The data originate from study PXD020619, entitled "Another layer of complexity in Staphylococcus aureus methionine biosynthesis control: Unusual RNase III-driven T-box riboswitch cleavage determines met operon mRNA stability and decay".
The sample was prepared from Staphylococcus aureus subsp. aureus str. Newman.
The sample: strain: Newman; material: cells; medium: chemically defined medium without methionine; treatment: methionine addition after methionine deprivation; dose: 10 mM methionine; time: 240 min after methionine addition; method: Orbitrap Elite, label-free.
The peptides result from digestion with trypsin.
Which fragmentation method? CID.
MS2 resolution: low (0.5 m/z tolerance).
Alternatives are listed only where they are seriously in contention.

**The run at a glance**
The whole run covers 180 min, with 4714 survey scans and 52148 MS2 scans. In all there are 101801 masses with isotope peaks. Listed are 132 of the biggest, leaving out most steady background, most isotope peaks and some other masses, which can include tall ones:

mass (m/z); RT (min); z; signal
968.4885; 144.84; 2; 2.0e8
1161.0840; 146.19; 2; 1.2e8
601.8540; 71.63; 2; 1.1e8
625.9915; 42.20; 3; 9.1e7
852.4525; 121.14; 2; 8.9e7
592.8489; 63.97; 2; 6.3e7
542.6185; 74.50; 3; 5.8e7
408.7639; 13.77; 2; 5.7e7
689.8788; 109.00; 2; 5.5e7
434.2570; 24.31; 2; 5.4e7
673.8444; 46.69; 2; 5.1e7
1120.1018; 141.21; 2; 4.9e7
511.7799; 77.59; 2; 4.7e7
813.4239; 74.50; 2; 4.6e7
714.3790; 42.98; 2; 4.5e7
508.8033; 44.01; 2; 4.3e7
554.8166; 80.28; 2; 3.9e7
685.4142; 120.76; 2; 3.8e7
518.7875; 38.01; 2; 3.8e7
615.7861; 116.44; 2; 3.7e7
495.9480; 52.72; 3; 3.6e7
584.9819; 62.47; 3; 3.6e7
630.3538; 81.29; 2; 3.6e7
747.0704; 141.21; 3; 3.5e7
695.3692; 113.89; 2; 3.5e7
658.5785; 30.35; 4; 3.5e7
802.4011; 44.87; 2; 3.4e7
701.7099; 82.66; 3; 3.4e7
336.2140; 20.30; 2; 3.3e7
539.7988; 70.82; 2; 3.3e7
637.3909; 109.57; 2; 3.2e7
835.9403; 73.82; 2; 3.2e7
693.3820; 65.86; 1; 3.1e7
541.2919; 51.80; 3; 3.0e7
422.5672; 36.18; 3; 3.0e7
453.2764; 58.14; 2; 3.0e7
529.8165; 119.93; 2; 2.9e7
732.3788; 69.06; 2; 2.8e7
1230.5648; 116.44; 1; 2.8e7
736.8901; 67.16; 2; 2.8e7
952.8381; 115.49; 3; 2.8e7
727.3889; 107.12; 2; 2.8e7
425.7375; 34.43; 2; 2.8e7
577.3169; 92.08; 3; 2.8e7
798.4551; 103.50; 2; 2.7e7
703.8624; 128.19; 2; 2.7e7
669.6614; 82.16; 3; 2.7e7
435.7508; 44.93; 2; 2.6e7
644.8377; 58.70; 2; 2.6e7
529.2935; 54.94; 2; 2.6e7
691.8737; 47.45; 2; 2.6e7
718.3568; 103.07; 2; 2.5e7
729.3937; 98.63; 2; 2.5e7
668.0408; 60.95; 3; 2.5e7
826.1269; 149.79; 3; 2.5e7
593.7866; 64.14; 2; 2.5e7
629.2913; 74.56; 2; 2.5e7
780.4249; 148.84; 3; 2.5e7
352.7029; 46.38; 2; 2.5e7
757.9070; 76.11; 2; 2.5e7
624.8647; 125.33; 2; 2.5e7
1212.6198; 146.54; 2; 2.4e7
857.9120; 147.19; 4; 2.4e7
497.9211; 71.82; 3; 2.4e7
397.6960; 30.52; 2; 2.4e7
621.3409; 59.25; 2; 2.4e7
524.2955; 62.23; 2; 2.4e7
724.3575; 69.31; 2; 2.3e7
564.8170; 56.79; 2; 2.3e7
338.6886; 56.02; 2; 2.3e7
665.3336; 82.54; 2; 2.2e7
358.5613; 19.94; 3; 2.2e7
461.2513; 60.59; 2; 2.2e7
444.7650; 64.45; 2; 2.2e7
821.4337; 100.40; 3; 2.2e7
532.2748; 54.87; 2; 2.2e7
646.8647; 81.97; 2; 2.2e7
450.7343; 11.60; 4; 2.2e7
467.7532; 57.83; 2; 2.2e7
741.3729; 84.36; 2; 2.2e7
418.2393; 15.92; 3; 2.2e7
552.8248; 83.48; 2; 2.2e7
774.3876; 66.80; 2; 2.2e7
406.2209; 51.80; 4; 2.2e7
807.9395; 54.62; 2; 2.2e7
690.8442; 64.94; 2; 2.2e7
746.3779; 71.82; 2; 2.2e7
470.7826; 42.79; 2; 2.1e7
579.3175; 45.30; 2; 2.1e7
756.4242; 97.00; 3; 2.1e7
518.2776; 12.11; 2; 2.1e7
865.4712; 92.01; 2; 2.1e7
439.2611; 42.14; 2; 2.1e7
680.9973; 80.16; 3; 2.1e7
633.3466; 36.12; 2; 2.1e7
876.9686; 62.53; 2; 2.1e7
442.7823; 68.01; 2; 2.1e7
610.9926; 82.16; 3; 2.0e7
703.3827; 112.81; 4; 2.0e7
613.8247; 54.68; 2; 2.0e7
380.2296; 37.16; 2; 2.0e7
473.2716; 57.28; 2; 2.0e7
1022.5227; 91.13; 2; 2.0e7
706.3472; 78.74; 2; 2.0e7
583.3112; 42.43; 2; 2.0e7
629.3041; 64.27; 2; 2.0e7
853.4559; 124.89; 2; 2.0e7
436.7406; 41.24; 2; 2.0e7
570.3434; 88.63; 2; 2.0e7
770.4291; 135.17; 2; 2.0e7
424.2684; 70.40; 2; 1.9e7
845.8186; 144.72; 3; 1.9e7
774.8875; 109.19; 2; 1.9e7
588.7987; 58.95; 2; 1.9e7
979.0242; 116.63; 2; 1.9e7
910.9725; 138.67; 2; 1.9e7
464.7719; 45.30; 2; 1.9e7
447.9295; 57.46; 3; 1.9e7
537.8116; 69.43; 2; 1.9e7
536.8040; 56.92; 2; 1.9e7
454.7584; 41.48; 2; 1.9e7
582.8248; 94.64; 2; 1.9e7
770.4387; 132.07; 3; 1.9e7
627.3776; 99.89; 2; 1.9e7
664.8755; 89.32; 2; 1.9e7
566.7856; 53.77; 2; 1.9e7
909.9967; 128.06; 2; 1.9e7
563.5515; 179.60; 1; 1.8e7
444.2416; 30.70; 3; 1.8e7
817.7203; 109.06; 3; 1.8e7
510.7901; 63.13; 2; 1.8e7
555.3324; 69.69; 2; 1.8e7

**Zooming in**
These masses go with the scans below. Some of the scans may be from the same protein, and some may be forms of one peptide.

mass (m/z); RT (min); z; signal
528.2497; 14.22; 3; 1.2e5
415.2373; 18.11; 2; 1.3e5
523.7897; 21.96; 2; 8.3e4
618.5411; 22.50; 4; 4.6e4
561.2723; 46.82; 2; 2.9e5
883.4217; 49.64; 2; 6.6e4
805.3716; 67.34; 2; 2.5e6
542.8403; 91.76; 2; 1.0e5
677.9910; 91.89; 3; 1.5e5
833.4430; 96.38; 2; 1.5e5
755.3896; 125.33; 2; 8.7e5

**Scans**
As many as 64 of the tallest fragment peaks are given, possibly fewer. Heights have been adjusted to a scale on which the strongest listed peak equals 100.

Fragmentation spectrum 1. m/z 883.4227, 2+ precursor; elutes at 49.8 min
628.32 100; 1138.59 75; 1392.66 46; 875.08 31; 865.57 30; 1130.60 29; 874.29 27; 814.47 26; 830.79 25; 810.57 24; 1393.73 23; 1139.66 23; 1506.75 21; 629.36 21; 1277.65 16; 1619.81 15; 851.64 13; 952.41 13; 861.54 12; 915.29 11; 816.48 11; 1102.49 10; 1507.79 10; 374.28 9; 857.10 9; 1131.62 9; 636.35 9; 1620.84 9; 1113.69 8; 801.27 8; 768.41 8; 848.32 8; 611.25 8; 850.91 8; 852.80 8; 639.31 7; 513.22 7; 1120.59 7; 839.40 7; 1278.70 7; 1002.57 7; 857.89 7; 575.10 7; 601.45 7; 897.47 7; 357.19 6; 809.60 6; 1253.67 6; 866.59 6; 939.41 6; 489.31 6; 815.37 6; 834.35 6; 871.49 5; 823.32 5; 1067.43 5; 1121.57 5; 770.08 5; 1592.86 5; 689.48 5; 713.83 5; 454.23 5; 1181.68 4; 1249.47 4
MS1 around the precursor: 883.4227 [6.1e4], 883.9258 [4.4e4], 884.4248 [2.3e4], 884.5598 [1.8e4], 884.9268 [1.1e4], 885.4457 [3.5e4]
Fragment annotation: 628.32 (b5) | 1138.59 (y10) | 1392.66 (b12) | 1130.60 (b10) | 874.29 (precursor-H2O²⁺) | 814.47 (b7) | 810.57 (b14²⁺) | 1393.73 (b12 isotope) | 1139.66 (y10 isotope) | 1506.75 (b13) | 629.36 (b5 isotope) | 1277.65 (b11) | 1619.81 (b14) | 851.64 (y7) | 952.41 (y8) | 1507.79 (b13 isotope) | 374.28 (y3) | 1131.62 (b10 isotope) | 636.35 (y5) | 1620.84 (b14 isotope) | 611.25 (b5-NH3) | 852.80 (y7 isotope) | 639.31 (b11²⁺) | 513.22 (b4) | 1120.59 (y10-H2O) | 1278.70 (b11 isotope) | 1002.57 (b9) | 897.47 (b8-H2O) | 357.19 (y3-NH3) | 1253.67 (y11) | 489.31 (y4) | 815.37 (b7 isotope) | 1592.86 (y14-NH3)
Best candidate: RNLEDGETSQFDNLK
Reliability: almost certain, 99%

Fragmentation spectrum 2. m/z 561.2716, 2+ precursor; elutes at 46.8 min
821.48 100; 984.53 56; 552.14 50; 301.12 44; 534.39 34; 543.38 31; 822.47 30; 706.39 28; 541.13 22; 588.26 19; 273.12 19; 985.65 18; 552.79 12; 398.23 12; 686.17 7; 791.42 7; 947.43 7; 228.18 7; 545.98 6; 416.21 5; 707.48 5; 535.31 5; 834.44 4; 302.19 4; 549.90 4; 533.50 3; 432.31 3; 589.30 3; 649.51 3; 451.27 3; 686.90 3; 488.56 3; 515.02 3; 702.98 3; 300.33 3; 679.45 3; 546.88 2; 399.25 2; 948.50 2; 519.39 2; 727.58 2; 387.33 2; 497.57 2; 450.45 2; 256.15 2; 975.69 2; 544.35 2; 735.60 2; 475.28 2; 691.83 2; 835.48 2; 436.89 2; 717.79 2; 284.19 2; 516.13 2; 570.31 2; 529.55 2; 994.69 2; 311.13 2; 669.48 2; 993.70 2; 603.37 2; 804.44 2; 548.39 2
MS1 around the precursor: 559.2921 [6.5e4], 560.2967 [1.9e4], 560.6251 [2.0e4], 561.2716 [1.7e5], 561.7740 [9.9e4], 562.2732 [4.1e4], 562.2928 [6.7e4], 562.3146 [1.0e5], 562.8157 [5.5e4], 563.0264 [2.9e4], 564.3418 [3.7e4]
Fragment annotation: 821.48 (y7) | 984.53 (y8) | 552.14 (precursor-H2O²⁺) | 301.12 (b2) | 534.39 (y4) | 822.47 (y7 isotope) | 706.39 (y6) | 588.26 (b5) | 273.12 (a2) | 985.65 (y8 isotope) | 398.23 (b3-H2O) | 947.43 (b8) | 416.21 (b3) | 707.48 (y6 isotope) | 535.31 (y4 isotope) | 834.44 (b7) | 589.30 (b5 isotope) | 649.51 (y5) | 948.50 (b8 isotope) | 387.33 (y3) | 835.48 (b7 isotope)
Best candidate: HYN[Deamidated]GDFVIR
Reliability: almost certain, 99%

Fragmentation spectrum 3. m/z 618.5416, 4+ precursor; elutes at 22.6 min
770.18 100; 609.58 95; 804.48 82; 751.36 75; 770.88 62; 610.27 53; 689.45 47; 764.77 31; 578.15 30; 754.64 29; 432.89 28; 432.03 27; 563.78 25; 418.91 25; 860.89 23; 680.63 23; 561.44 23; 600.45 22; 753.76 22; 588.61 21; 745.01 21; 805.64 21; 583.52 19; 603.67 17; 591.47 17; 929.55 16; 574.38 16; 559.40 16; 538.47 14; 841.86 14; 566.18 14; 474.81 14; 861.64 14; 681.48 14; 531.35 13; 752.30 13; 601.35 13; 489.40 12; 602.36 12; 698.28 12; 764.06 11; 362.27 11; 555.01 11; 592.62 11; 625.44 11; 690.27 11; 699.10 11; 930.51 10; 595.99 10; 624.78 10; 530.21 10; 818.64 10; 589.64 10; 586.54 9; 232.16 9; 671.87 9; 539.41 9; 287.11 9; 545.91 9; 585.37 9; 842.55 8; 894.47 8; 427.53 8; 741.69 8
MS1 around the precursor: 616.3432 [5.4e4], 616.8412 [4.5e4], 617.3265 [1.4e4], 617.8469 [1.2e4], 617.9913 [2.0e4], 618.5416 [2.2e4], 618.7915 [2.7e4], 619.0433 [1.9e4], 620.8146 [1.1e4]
Fragment annotation: 770.18 (y20³⁺) | 804.48 (y13²⁺) | 751.36 (b7) | 689.45 (y11²⁺) | 754.64 (b13²⁺) | 432.89 (b8²⁺) | 860.89 (y14²⁺) | 929.55 (y15²⁺) | 752.30 (b7 isotope) | 624.78 (y10²⁺) | 818.64 (b14²⁺) | 232.16 (y2)
Best candidate: YGGQHAHLTEEQRQQFEAEGR
Reliability: almost certain, 99%

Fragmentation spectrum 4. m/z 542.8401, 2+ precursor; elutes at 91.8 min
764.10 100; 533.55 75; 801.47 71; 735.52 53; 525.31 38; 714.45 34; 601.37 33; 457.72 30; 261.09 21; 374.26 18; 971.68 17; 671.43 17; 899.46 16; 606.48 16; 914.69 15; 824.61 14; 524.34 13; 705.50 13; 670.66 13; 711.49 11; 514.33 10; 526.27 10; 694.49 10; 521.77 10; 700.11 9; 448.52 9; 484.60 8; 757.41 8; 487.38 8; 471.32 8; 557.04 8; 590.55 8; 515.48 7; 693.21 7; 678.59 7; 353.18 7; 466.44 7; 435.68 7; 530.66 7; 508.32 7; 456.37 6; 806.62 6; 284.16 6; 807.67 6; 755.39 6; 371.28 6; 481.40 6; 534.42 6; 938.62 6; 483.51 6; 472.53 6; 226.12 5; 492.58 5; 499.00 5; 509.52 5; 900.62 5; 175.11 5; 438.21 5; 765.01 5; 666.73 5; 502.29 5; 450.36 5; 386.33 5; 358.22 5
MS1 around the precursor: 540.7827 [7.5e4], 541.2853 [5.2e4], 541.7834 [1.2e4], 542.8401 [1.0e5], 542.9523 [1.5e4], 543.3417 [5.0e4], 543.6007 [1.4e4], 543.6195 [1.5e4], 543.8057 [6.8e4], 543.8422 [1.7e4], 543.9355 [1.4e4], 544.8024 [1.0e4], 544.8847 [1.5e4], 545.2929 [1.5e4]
Fragment annotation: 533.55 (precursor-H2O²⁺) | 801.47 (y7) | 714.45 (y6) | 601.37 (y5) | 457.72 (y8²⁺) | 261.09 (y2) | 374.26 (y3) | 971.68 (y9) | 914.69 (y8) | 824.61 (b8) | 711.49 (b7) | 694.49 (b7-NH3) | 487.38 (y4) | 353.18 (b4-H2O) | 466.44 (b5-H2O) | 456.37 (a5) | 806.62 (b8-H2O) | 284.16 (b3) | 371.28 (b4) | 938.62 (b9)
Best candidate: LGLSLNIINK
Reliability: almost certain, 99%

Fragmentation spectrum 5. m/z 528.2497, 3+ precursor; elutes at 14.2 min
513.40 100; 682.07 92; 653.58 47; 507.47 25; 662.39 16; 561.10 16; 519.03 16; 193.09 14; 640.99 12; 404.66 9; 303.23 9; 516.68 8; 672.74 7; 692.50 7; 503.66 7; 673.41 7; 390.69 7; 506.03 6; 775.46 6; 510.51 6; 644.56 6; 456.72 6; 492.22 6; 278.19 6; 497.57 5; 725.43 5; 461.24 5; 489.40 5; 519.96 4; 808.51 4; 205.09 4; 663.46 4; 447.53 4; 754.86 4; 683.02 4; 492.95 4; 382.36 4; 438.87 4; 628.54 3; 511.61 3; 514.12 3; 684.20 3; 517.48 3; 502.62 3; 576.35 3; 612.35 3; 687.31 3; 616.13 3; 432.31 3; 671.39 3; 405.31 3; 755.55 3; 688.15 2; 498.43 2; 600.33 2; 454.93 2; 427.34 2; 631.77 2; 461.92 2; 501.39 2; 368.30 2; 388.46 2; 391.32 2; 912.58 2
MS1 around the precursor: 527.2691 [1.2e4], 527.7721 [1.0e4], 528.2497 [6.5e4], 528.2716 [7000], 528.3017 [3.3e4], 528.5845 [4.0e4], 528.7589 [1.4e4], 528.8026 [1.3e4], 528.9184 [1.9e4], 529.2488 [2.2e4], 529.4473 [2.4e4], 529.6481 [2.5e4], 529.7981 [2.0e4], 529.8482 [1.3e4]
Fragment annotation: 682.07 (y12²⁺) | 653.58 (y11²⁺) | 662.39 (y5) | 561.10 (y9²⁺) | 193.09 (a1) | 640.99 (b11²⁺) | 404.66 (b7²⁺) | 303.23 (y2) | 775.46 (y6) | 278.19 (b2) | 461.24 (b8²⁺) | 808.51 (b7) | 663.46 (y5 isotope) | 576.35 (b10²⁺) | 432.31 (y3) | 671.39 (b6) | 600.33 (b5) | 912.58 (y7)
Best candidate: [Carbamidomethyl]-YGGQHAHLTEEQR
Reliability: more likely than not, 70%

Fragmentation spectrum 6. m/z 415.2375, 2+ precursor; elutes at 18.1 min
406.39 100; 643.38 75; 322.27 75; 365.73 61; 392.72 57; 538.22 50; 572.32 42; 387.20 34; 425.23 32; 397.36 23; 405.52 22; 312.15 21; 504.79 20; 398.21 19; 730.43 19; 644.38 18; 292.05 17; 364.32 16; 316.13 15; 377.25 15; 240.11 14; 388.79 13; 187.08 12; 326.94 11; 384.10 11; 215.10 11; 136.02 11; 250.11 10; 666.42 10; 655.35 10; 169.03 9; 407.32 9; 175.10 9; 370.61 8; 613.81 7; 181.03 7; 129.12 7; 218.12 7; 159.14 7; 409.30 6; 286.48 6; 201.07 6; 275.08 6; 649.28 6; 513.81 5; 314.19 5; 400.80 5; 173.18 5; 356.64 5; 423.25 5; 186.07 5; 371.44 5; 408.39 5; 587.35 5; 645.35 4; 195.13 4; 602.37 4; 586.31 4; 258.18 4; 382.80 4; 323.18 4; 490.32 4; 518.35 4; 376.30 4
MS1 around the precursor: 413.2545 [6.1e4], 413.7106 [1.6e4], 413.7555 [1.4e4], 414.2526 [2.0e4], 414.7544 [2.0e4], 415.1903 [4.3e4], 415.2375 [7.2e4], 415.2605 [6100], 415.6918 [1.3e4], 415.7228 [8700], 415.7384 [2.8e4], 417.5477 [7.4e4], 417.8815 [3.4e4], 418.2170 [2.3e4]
Fragment annotation: 406.39 (precursor-H2O²⁺) | 643.38 (y5) | 322.27 (y5²⁺) | 365.73 (y6²⁺) | 572.32 (y4) | 387.20 (b4-H2O) | 425.23 (y3) | 312.15 (y2) | 730.43 (y6) | 644.38 (y5 isotope) | 377.25 (a4) | 240.11 (b3-H2O) | 187.08 (b2) | 655.35 (b6) | 169.03 (b2-H2O) | 175.10 (y1) | 159.14 (a2) | 258.18 (b3) | 490.32 (a5) | 518.35 (b5)
Best candidate: VSAFIHR
Reliability: almost certain, 99%

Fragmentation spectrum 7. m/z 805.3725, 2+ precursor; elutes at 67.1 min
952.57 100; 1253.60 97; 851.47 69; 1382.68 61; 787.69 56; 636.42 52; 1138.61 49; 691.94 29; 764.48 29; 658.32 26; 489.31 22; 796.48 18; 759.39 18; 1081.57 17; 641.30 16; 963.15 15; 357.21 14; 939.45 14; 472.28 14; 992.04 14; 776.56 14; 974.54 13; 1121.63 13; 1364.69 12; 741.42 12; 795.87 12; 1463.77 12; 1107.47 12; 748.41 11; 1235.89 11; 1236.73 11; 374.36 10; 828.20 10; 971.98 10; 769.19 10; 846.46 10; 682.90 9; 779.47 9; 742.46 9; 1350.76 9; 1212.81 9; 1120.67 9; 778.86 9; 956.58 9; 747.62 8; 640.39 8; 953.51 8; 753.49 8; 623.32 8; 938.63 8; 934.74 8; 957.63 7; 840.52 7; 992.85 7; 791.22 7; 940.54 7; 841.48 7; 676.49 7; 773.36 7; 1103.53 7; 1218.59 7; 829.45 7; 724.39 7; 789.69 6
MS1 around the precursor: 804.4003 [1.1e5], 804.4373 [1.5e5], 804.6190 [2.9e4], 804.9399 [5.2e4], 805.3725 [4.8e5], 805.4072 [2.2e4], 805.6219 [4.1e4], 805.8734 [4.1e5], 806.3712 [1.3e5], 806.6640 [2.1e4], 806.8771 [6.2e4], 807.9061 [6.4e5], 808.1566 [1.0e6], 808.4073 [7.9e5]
Against scan 1, the neutral mass is about 156.10 Da lighter. The peaks in common include that scan's y3, y4, y5, y7, y8, y10 and y11. Moved by the same mass: scan 1's b4 to 357.21 (b3 here), b5 to 472.28 (b4 here), b7 to 658.32 (b6 here), b9 to 846.46 (b8 here), b10 to 974.54 (b9 here).
Fragment annotation: 952.57 (y8) | 1253.60 (y11) | 851.47 (y7) | 1382.68 (y12) | 636.42 (y5) | 1138.61 (y10) | 691.94 (y12²⁺) | 764.48 (y6) | 658.32 (b6) | 489.31 (y4) | 796.48 (precursor-H2O²⁺) | 759.39 (b7) | 1081.57 (y9) | 641.30 (b6-NH3) | 357.21 (b3) | 472.28 (b4) | 974.54 (b9) | 1121.63 (b10) | 1364.69 (y12-H2O) | 741.42 (b7-H2O) | 1463.77 (b13) | 748.41 (y13²⁺) | 374.36 (y3) | 846.46 (b8) | 1350.76 (b12) | 640.39 (b6-H2O) | 953.51 (y8 isotope) | 1103.53 (b10-H2O) | 1218.59 (b11-H2O)
Best candidate: NLEDGETSQFDNLK
Reliability: almost certain, 99%

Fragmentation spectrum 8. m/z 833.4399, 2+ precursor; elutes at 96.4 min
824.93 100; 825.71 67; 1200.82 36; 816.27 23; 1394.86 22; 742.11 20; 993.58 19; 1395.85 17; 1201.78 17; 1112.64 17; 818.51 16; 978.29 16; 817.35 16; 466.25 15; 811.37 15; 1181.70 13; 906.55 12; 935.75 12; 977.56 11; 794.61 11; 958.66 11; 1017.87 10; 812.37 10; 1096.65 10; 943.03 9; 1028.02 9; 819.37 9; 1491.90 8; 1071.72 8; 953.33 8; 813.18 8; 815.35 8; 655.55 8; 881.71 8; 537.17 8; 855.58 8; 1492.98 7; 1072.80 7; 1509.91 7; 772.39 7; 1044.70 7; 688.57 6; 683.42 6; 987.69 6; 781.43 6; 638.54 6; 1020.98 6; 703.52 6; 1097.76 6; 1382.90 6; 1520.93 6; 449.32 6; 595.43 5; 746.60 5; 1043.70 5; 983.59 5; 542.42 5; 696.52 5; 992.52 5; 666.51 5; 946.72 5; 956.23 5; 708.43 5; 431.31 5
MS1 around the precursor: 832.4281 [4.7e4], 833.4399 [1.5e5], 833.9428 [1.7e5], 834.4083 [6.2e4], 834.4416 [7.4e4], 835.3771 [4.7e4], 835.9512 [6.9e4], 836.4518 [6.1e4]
Fragment annotation: 824.93 (precursor-H2O²⁺) | 1200.82 (b10) | 1394.86 (y11) | 1395.85 (y11 isotope) | 1201.78 (b10 isotope) | 466.25 (y3) | 811.37 (b7) | 794.61 (b7-NH3) | 958.66 (b8) | 812.37 (b7 isotope) | 1096.65 (y8) | 1491.90 (b12) | 1071.72 (b9) | 655.55 (a6) | 855.58 (y6) | 1492.98 (b12 isotope) | 1509.91 (y12) | 683.42 (b6) | 1097.76 (y8 isotope) | 449.32 (y3-NH3) | 595.43 (y4) | 1043.70 (a9) | 983.59 (y7) | 542.42 (a5) | 666.51 (b6-NH3) | 708.43 (y5)
Best candidate: RDGQILQFIEQYR
Reliability: almost certain, 99%

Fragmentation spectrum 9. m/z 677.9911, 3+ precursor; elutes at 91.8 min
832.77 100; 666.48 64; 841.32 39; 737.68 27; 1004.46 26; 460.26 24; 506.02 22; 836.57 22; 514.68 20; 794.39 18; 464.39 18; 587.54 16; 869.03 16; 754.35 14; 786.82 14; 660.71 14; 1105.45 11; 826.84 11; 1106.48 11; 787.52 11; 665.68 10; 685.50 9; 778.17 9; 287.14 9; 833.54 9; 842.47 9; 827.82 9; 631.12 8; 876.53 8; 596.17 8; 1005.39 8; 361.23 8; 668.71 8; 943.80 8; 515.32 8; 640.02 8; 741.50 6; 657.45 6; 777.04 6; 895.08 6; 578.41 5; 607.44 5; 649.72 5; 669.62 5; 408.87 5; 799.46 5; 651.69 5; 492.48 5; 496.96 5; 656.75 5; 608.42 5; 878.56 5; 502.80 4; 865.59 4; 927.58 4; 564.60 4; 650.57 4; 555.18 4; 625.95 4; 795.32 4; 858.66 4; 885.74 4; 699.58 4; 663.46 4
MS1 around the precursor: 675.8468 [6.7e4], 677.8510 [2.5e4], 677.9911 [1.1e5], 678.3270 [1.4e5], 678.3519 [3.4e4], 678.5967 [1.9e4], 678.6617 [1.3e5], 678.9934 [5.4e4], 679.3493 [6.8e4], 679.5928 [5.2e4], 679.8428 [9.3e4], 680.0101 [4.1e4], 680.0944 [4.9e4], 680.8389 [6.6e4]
Fragment annotation: 841.32 (y7) | 1004.46 (y8) | 460.26 (b3) | 836.57 (y14²⁺) | 514.68 (b8²⁺) | 464.39 (b7²⁺) | 587.54 (b9-H2O²⁺) | 754.35 (y6) | 786.82 (y13²⁺) | 1105.45 (y9) | 685.50 (b5) | 842.47 (y7 isotope) | 596.17 (b9²⁺) | 1005.39 (y8 isotope) | 361.23 (b2) | 640.02 (b10²⁺) | 799.46 (b6) | 502.80 (y8²⁺) | 927.58 (b7)
Best candidate: [Carbamidomethyl]-FRVPQNQTYSFDDMVK
Reliability: more likely than not, 65%

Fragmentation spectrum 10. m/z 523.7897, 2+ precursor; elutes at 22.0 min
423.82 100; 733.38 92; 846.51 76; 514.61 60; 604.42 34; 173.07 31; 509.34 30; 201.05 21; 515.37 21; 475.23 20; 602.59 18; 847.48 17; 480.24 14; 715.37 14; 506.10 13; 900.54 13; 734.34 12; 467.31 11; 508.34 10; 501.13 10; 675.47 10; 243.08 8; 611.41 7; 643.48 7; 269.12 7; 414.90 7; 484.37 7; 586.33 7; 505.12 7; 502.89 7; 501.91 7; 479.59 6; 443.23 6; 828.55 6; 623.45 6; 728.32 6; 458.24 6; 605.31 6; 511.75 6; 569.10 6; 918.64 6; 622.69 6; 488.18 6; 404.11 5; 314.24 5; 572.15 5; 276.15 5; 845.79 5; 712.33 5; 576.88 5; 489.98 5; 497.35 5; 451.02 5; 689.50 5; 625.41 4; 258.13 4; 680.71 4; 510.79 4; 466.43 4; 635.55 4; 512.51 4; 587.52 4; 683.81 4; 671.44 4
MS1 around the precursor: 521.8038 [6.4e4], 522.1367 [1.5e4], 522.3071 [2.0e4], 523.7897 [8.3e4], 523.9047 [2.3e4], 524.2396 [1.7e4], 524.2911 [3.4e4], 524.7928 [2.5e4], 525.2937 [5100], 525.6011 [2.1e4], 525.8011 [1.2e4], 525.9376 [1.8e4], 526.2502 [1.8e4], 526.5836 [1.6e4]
Fragment annotation: 423.82 (y7²⁺) | 733.38 (y6) | 846.51 (y7) | 514.61 (precursor-H2O²⁺) | 604.42 (y5) | 173.07 (a2) | 201.05 (b2) | 475.23 (y4) | 847.48 (y7 isotope) | 480.24 (y8²⁺) | 715.37 (y6-H2O) | 900.54 (b8) | 734.34 (y6 isotope) | 643.48 (b6) | 586.33 (y5-H2O) | 443.23 (b4) | 828.55 (y7-H2O) | 458.24 (y4-NH3) | 605.31 (y5 isotope) | 314.24 (b3) | 276.15 (y2) | 625.41 (b6-H2O) | 258.13 (y2-H2O)
Best candidate: SLIEEAKEK
Reliability: almost certain, 99%

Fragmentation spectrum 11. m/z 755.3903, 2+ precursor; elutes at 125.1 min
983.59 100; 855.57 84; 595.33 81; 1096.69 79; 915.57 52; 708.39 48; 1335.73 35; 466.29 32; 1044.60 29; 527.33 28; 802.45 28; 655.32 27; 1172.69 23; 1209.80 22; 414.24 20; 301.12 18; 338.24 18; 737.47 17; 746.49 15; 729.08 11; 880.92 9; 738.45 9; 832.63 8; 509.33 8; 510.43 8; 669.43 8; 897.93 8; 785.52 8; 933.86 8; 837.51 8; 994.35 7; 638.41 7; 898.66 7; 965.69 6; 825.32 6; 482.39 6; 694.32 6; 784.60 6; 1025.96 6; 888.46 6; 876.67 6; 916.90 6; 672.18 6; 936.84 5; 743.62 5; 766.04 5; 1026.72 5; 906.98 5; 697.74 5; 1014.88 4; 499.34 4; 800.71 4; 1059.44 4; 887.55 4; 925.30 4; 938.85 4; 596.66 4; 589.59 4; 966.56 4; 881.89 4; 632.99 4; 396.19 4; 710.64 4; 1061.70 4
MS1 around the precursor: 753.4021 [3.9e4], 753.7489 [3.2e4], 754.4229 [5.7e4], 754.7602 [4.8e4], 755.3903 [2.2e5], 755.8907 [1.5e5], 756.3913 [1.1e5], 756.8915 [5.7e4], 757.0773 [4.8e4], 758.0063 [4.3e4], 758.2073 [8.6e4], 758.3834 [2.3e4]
Against scan 8, the neutral mass is about 156.10 Da lighter. Recurring here: scan 8's y3, y4, y5, y6, y7 and y8. Moved by the same mass: scan 8's b6 to 527.33 (b5 here), b7 to 655.32 (b6 here), b8 to 802.45 (b7 here), b9 to 915.57 (b8 here), b10 to 1044.60 (b9 here).
Fragment annotation: 983.59 (y7) | 855.57 (y6) | 595.33 (y4) | 1096.69 (y8) | 915.57 (b8) | 708.39 (y5) | 1335.73 (b11) | 466.29 (y3) | 1044.60 (b9) | 527.33 (b5) | 802.45 (b7) | 655.32 (b6) | 1172.69 (b10) | 1209.80 (y9) | 414.24 (b4) | 301.12 (b3) | 338.24 (y2) | 746.49 (precursor-H2O²⁺) | 509.33 (b5-H2O) | 510.43 (b5-NH3) | 669.43 (y10²⁺) | 785.52 (b7-NH3) | 837.51 (y6-H2O) | 638.41 (b6-NH3) | 898.66 (b8-NH3) | 499.34 (a5) | 887.55 (a8) | 396.19 (b4-H2O)
Best candidate: DGQILQFIEQYR
Reliability: almost certain, 99%

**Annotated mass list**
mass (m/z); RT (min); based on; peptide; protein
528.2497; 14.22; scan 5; [Carbamidomethyl]-YGGQHAHLTEEQR (uncertain); gltX, if the peptide is right
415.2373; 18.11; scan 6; VSAFIHR; mutS2
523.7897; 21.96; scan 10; SLIEEAKEK; mutS2
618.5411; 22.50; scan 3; YGGQHAHLTEEQRQQFEAEGR; gltX
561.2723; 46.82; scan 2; HYN[Deamidated]GDFVIR; gltX
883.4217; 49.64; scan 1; RNLEDGETSQFDNLK; gltX
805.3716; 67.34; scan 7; NLEDGETSQFDNLK; gltX
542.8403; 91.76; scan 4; LGLSLNIINK; mutS2
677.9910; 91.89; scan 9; [Carbamidomethyl]-FRVPQNQTYSFDDMVK (uncertain); gltX, if the peptide is right
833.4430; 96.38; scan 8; RDGQILQFIEQYR; gltX
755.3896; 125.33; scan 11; DGQILQFIEQYR; gltX

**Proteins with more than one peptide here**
- Scans 1, 2, 3, 7, 8 and 11: 6 peptides of Glutamate--tRNA ligase (gltX, A6QEI0). These scans cover residues 34-42, 50-64, 131-151 and 256-268 of its 484 residues. Scans 5 and 9 may belong here too.
- Scans 4, 6 and 10: 3 peptides of Endonuclease MutS2 (mutS2, A6QG46). These scans cover residues 71-77, 499-508 and 568-576 of its 782 residues.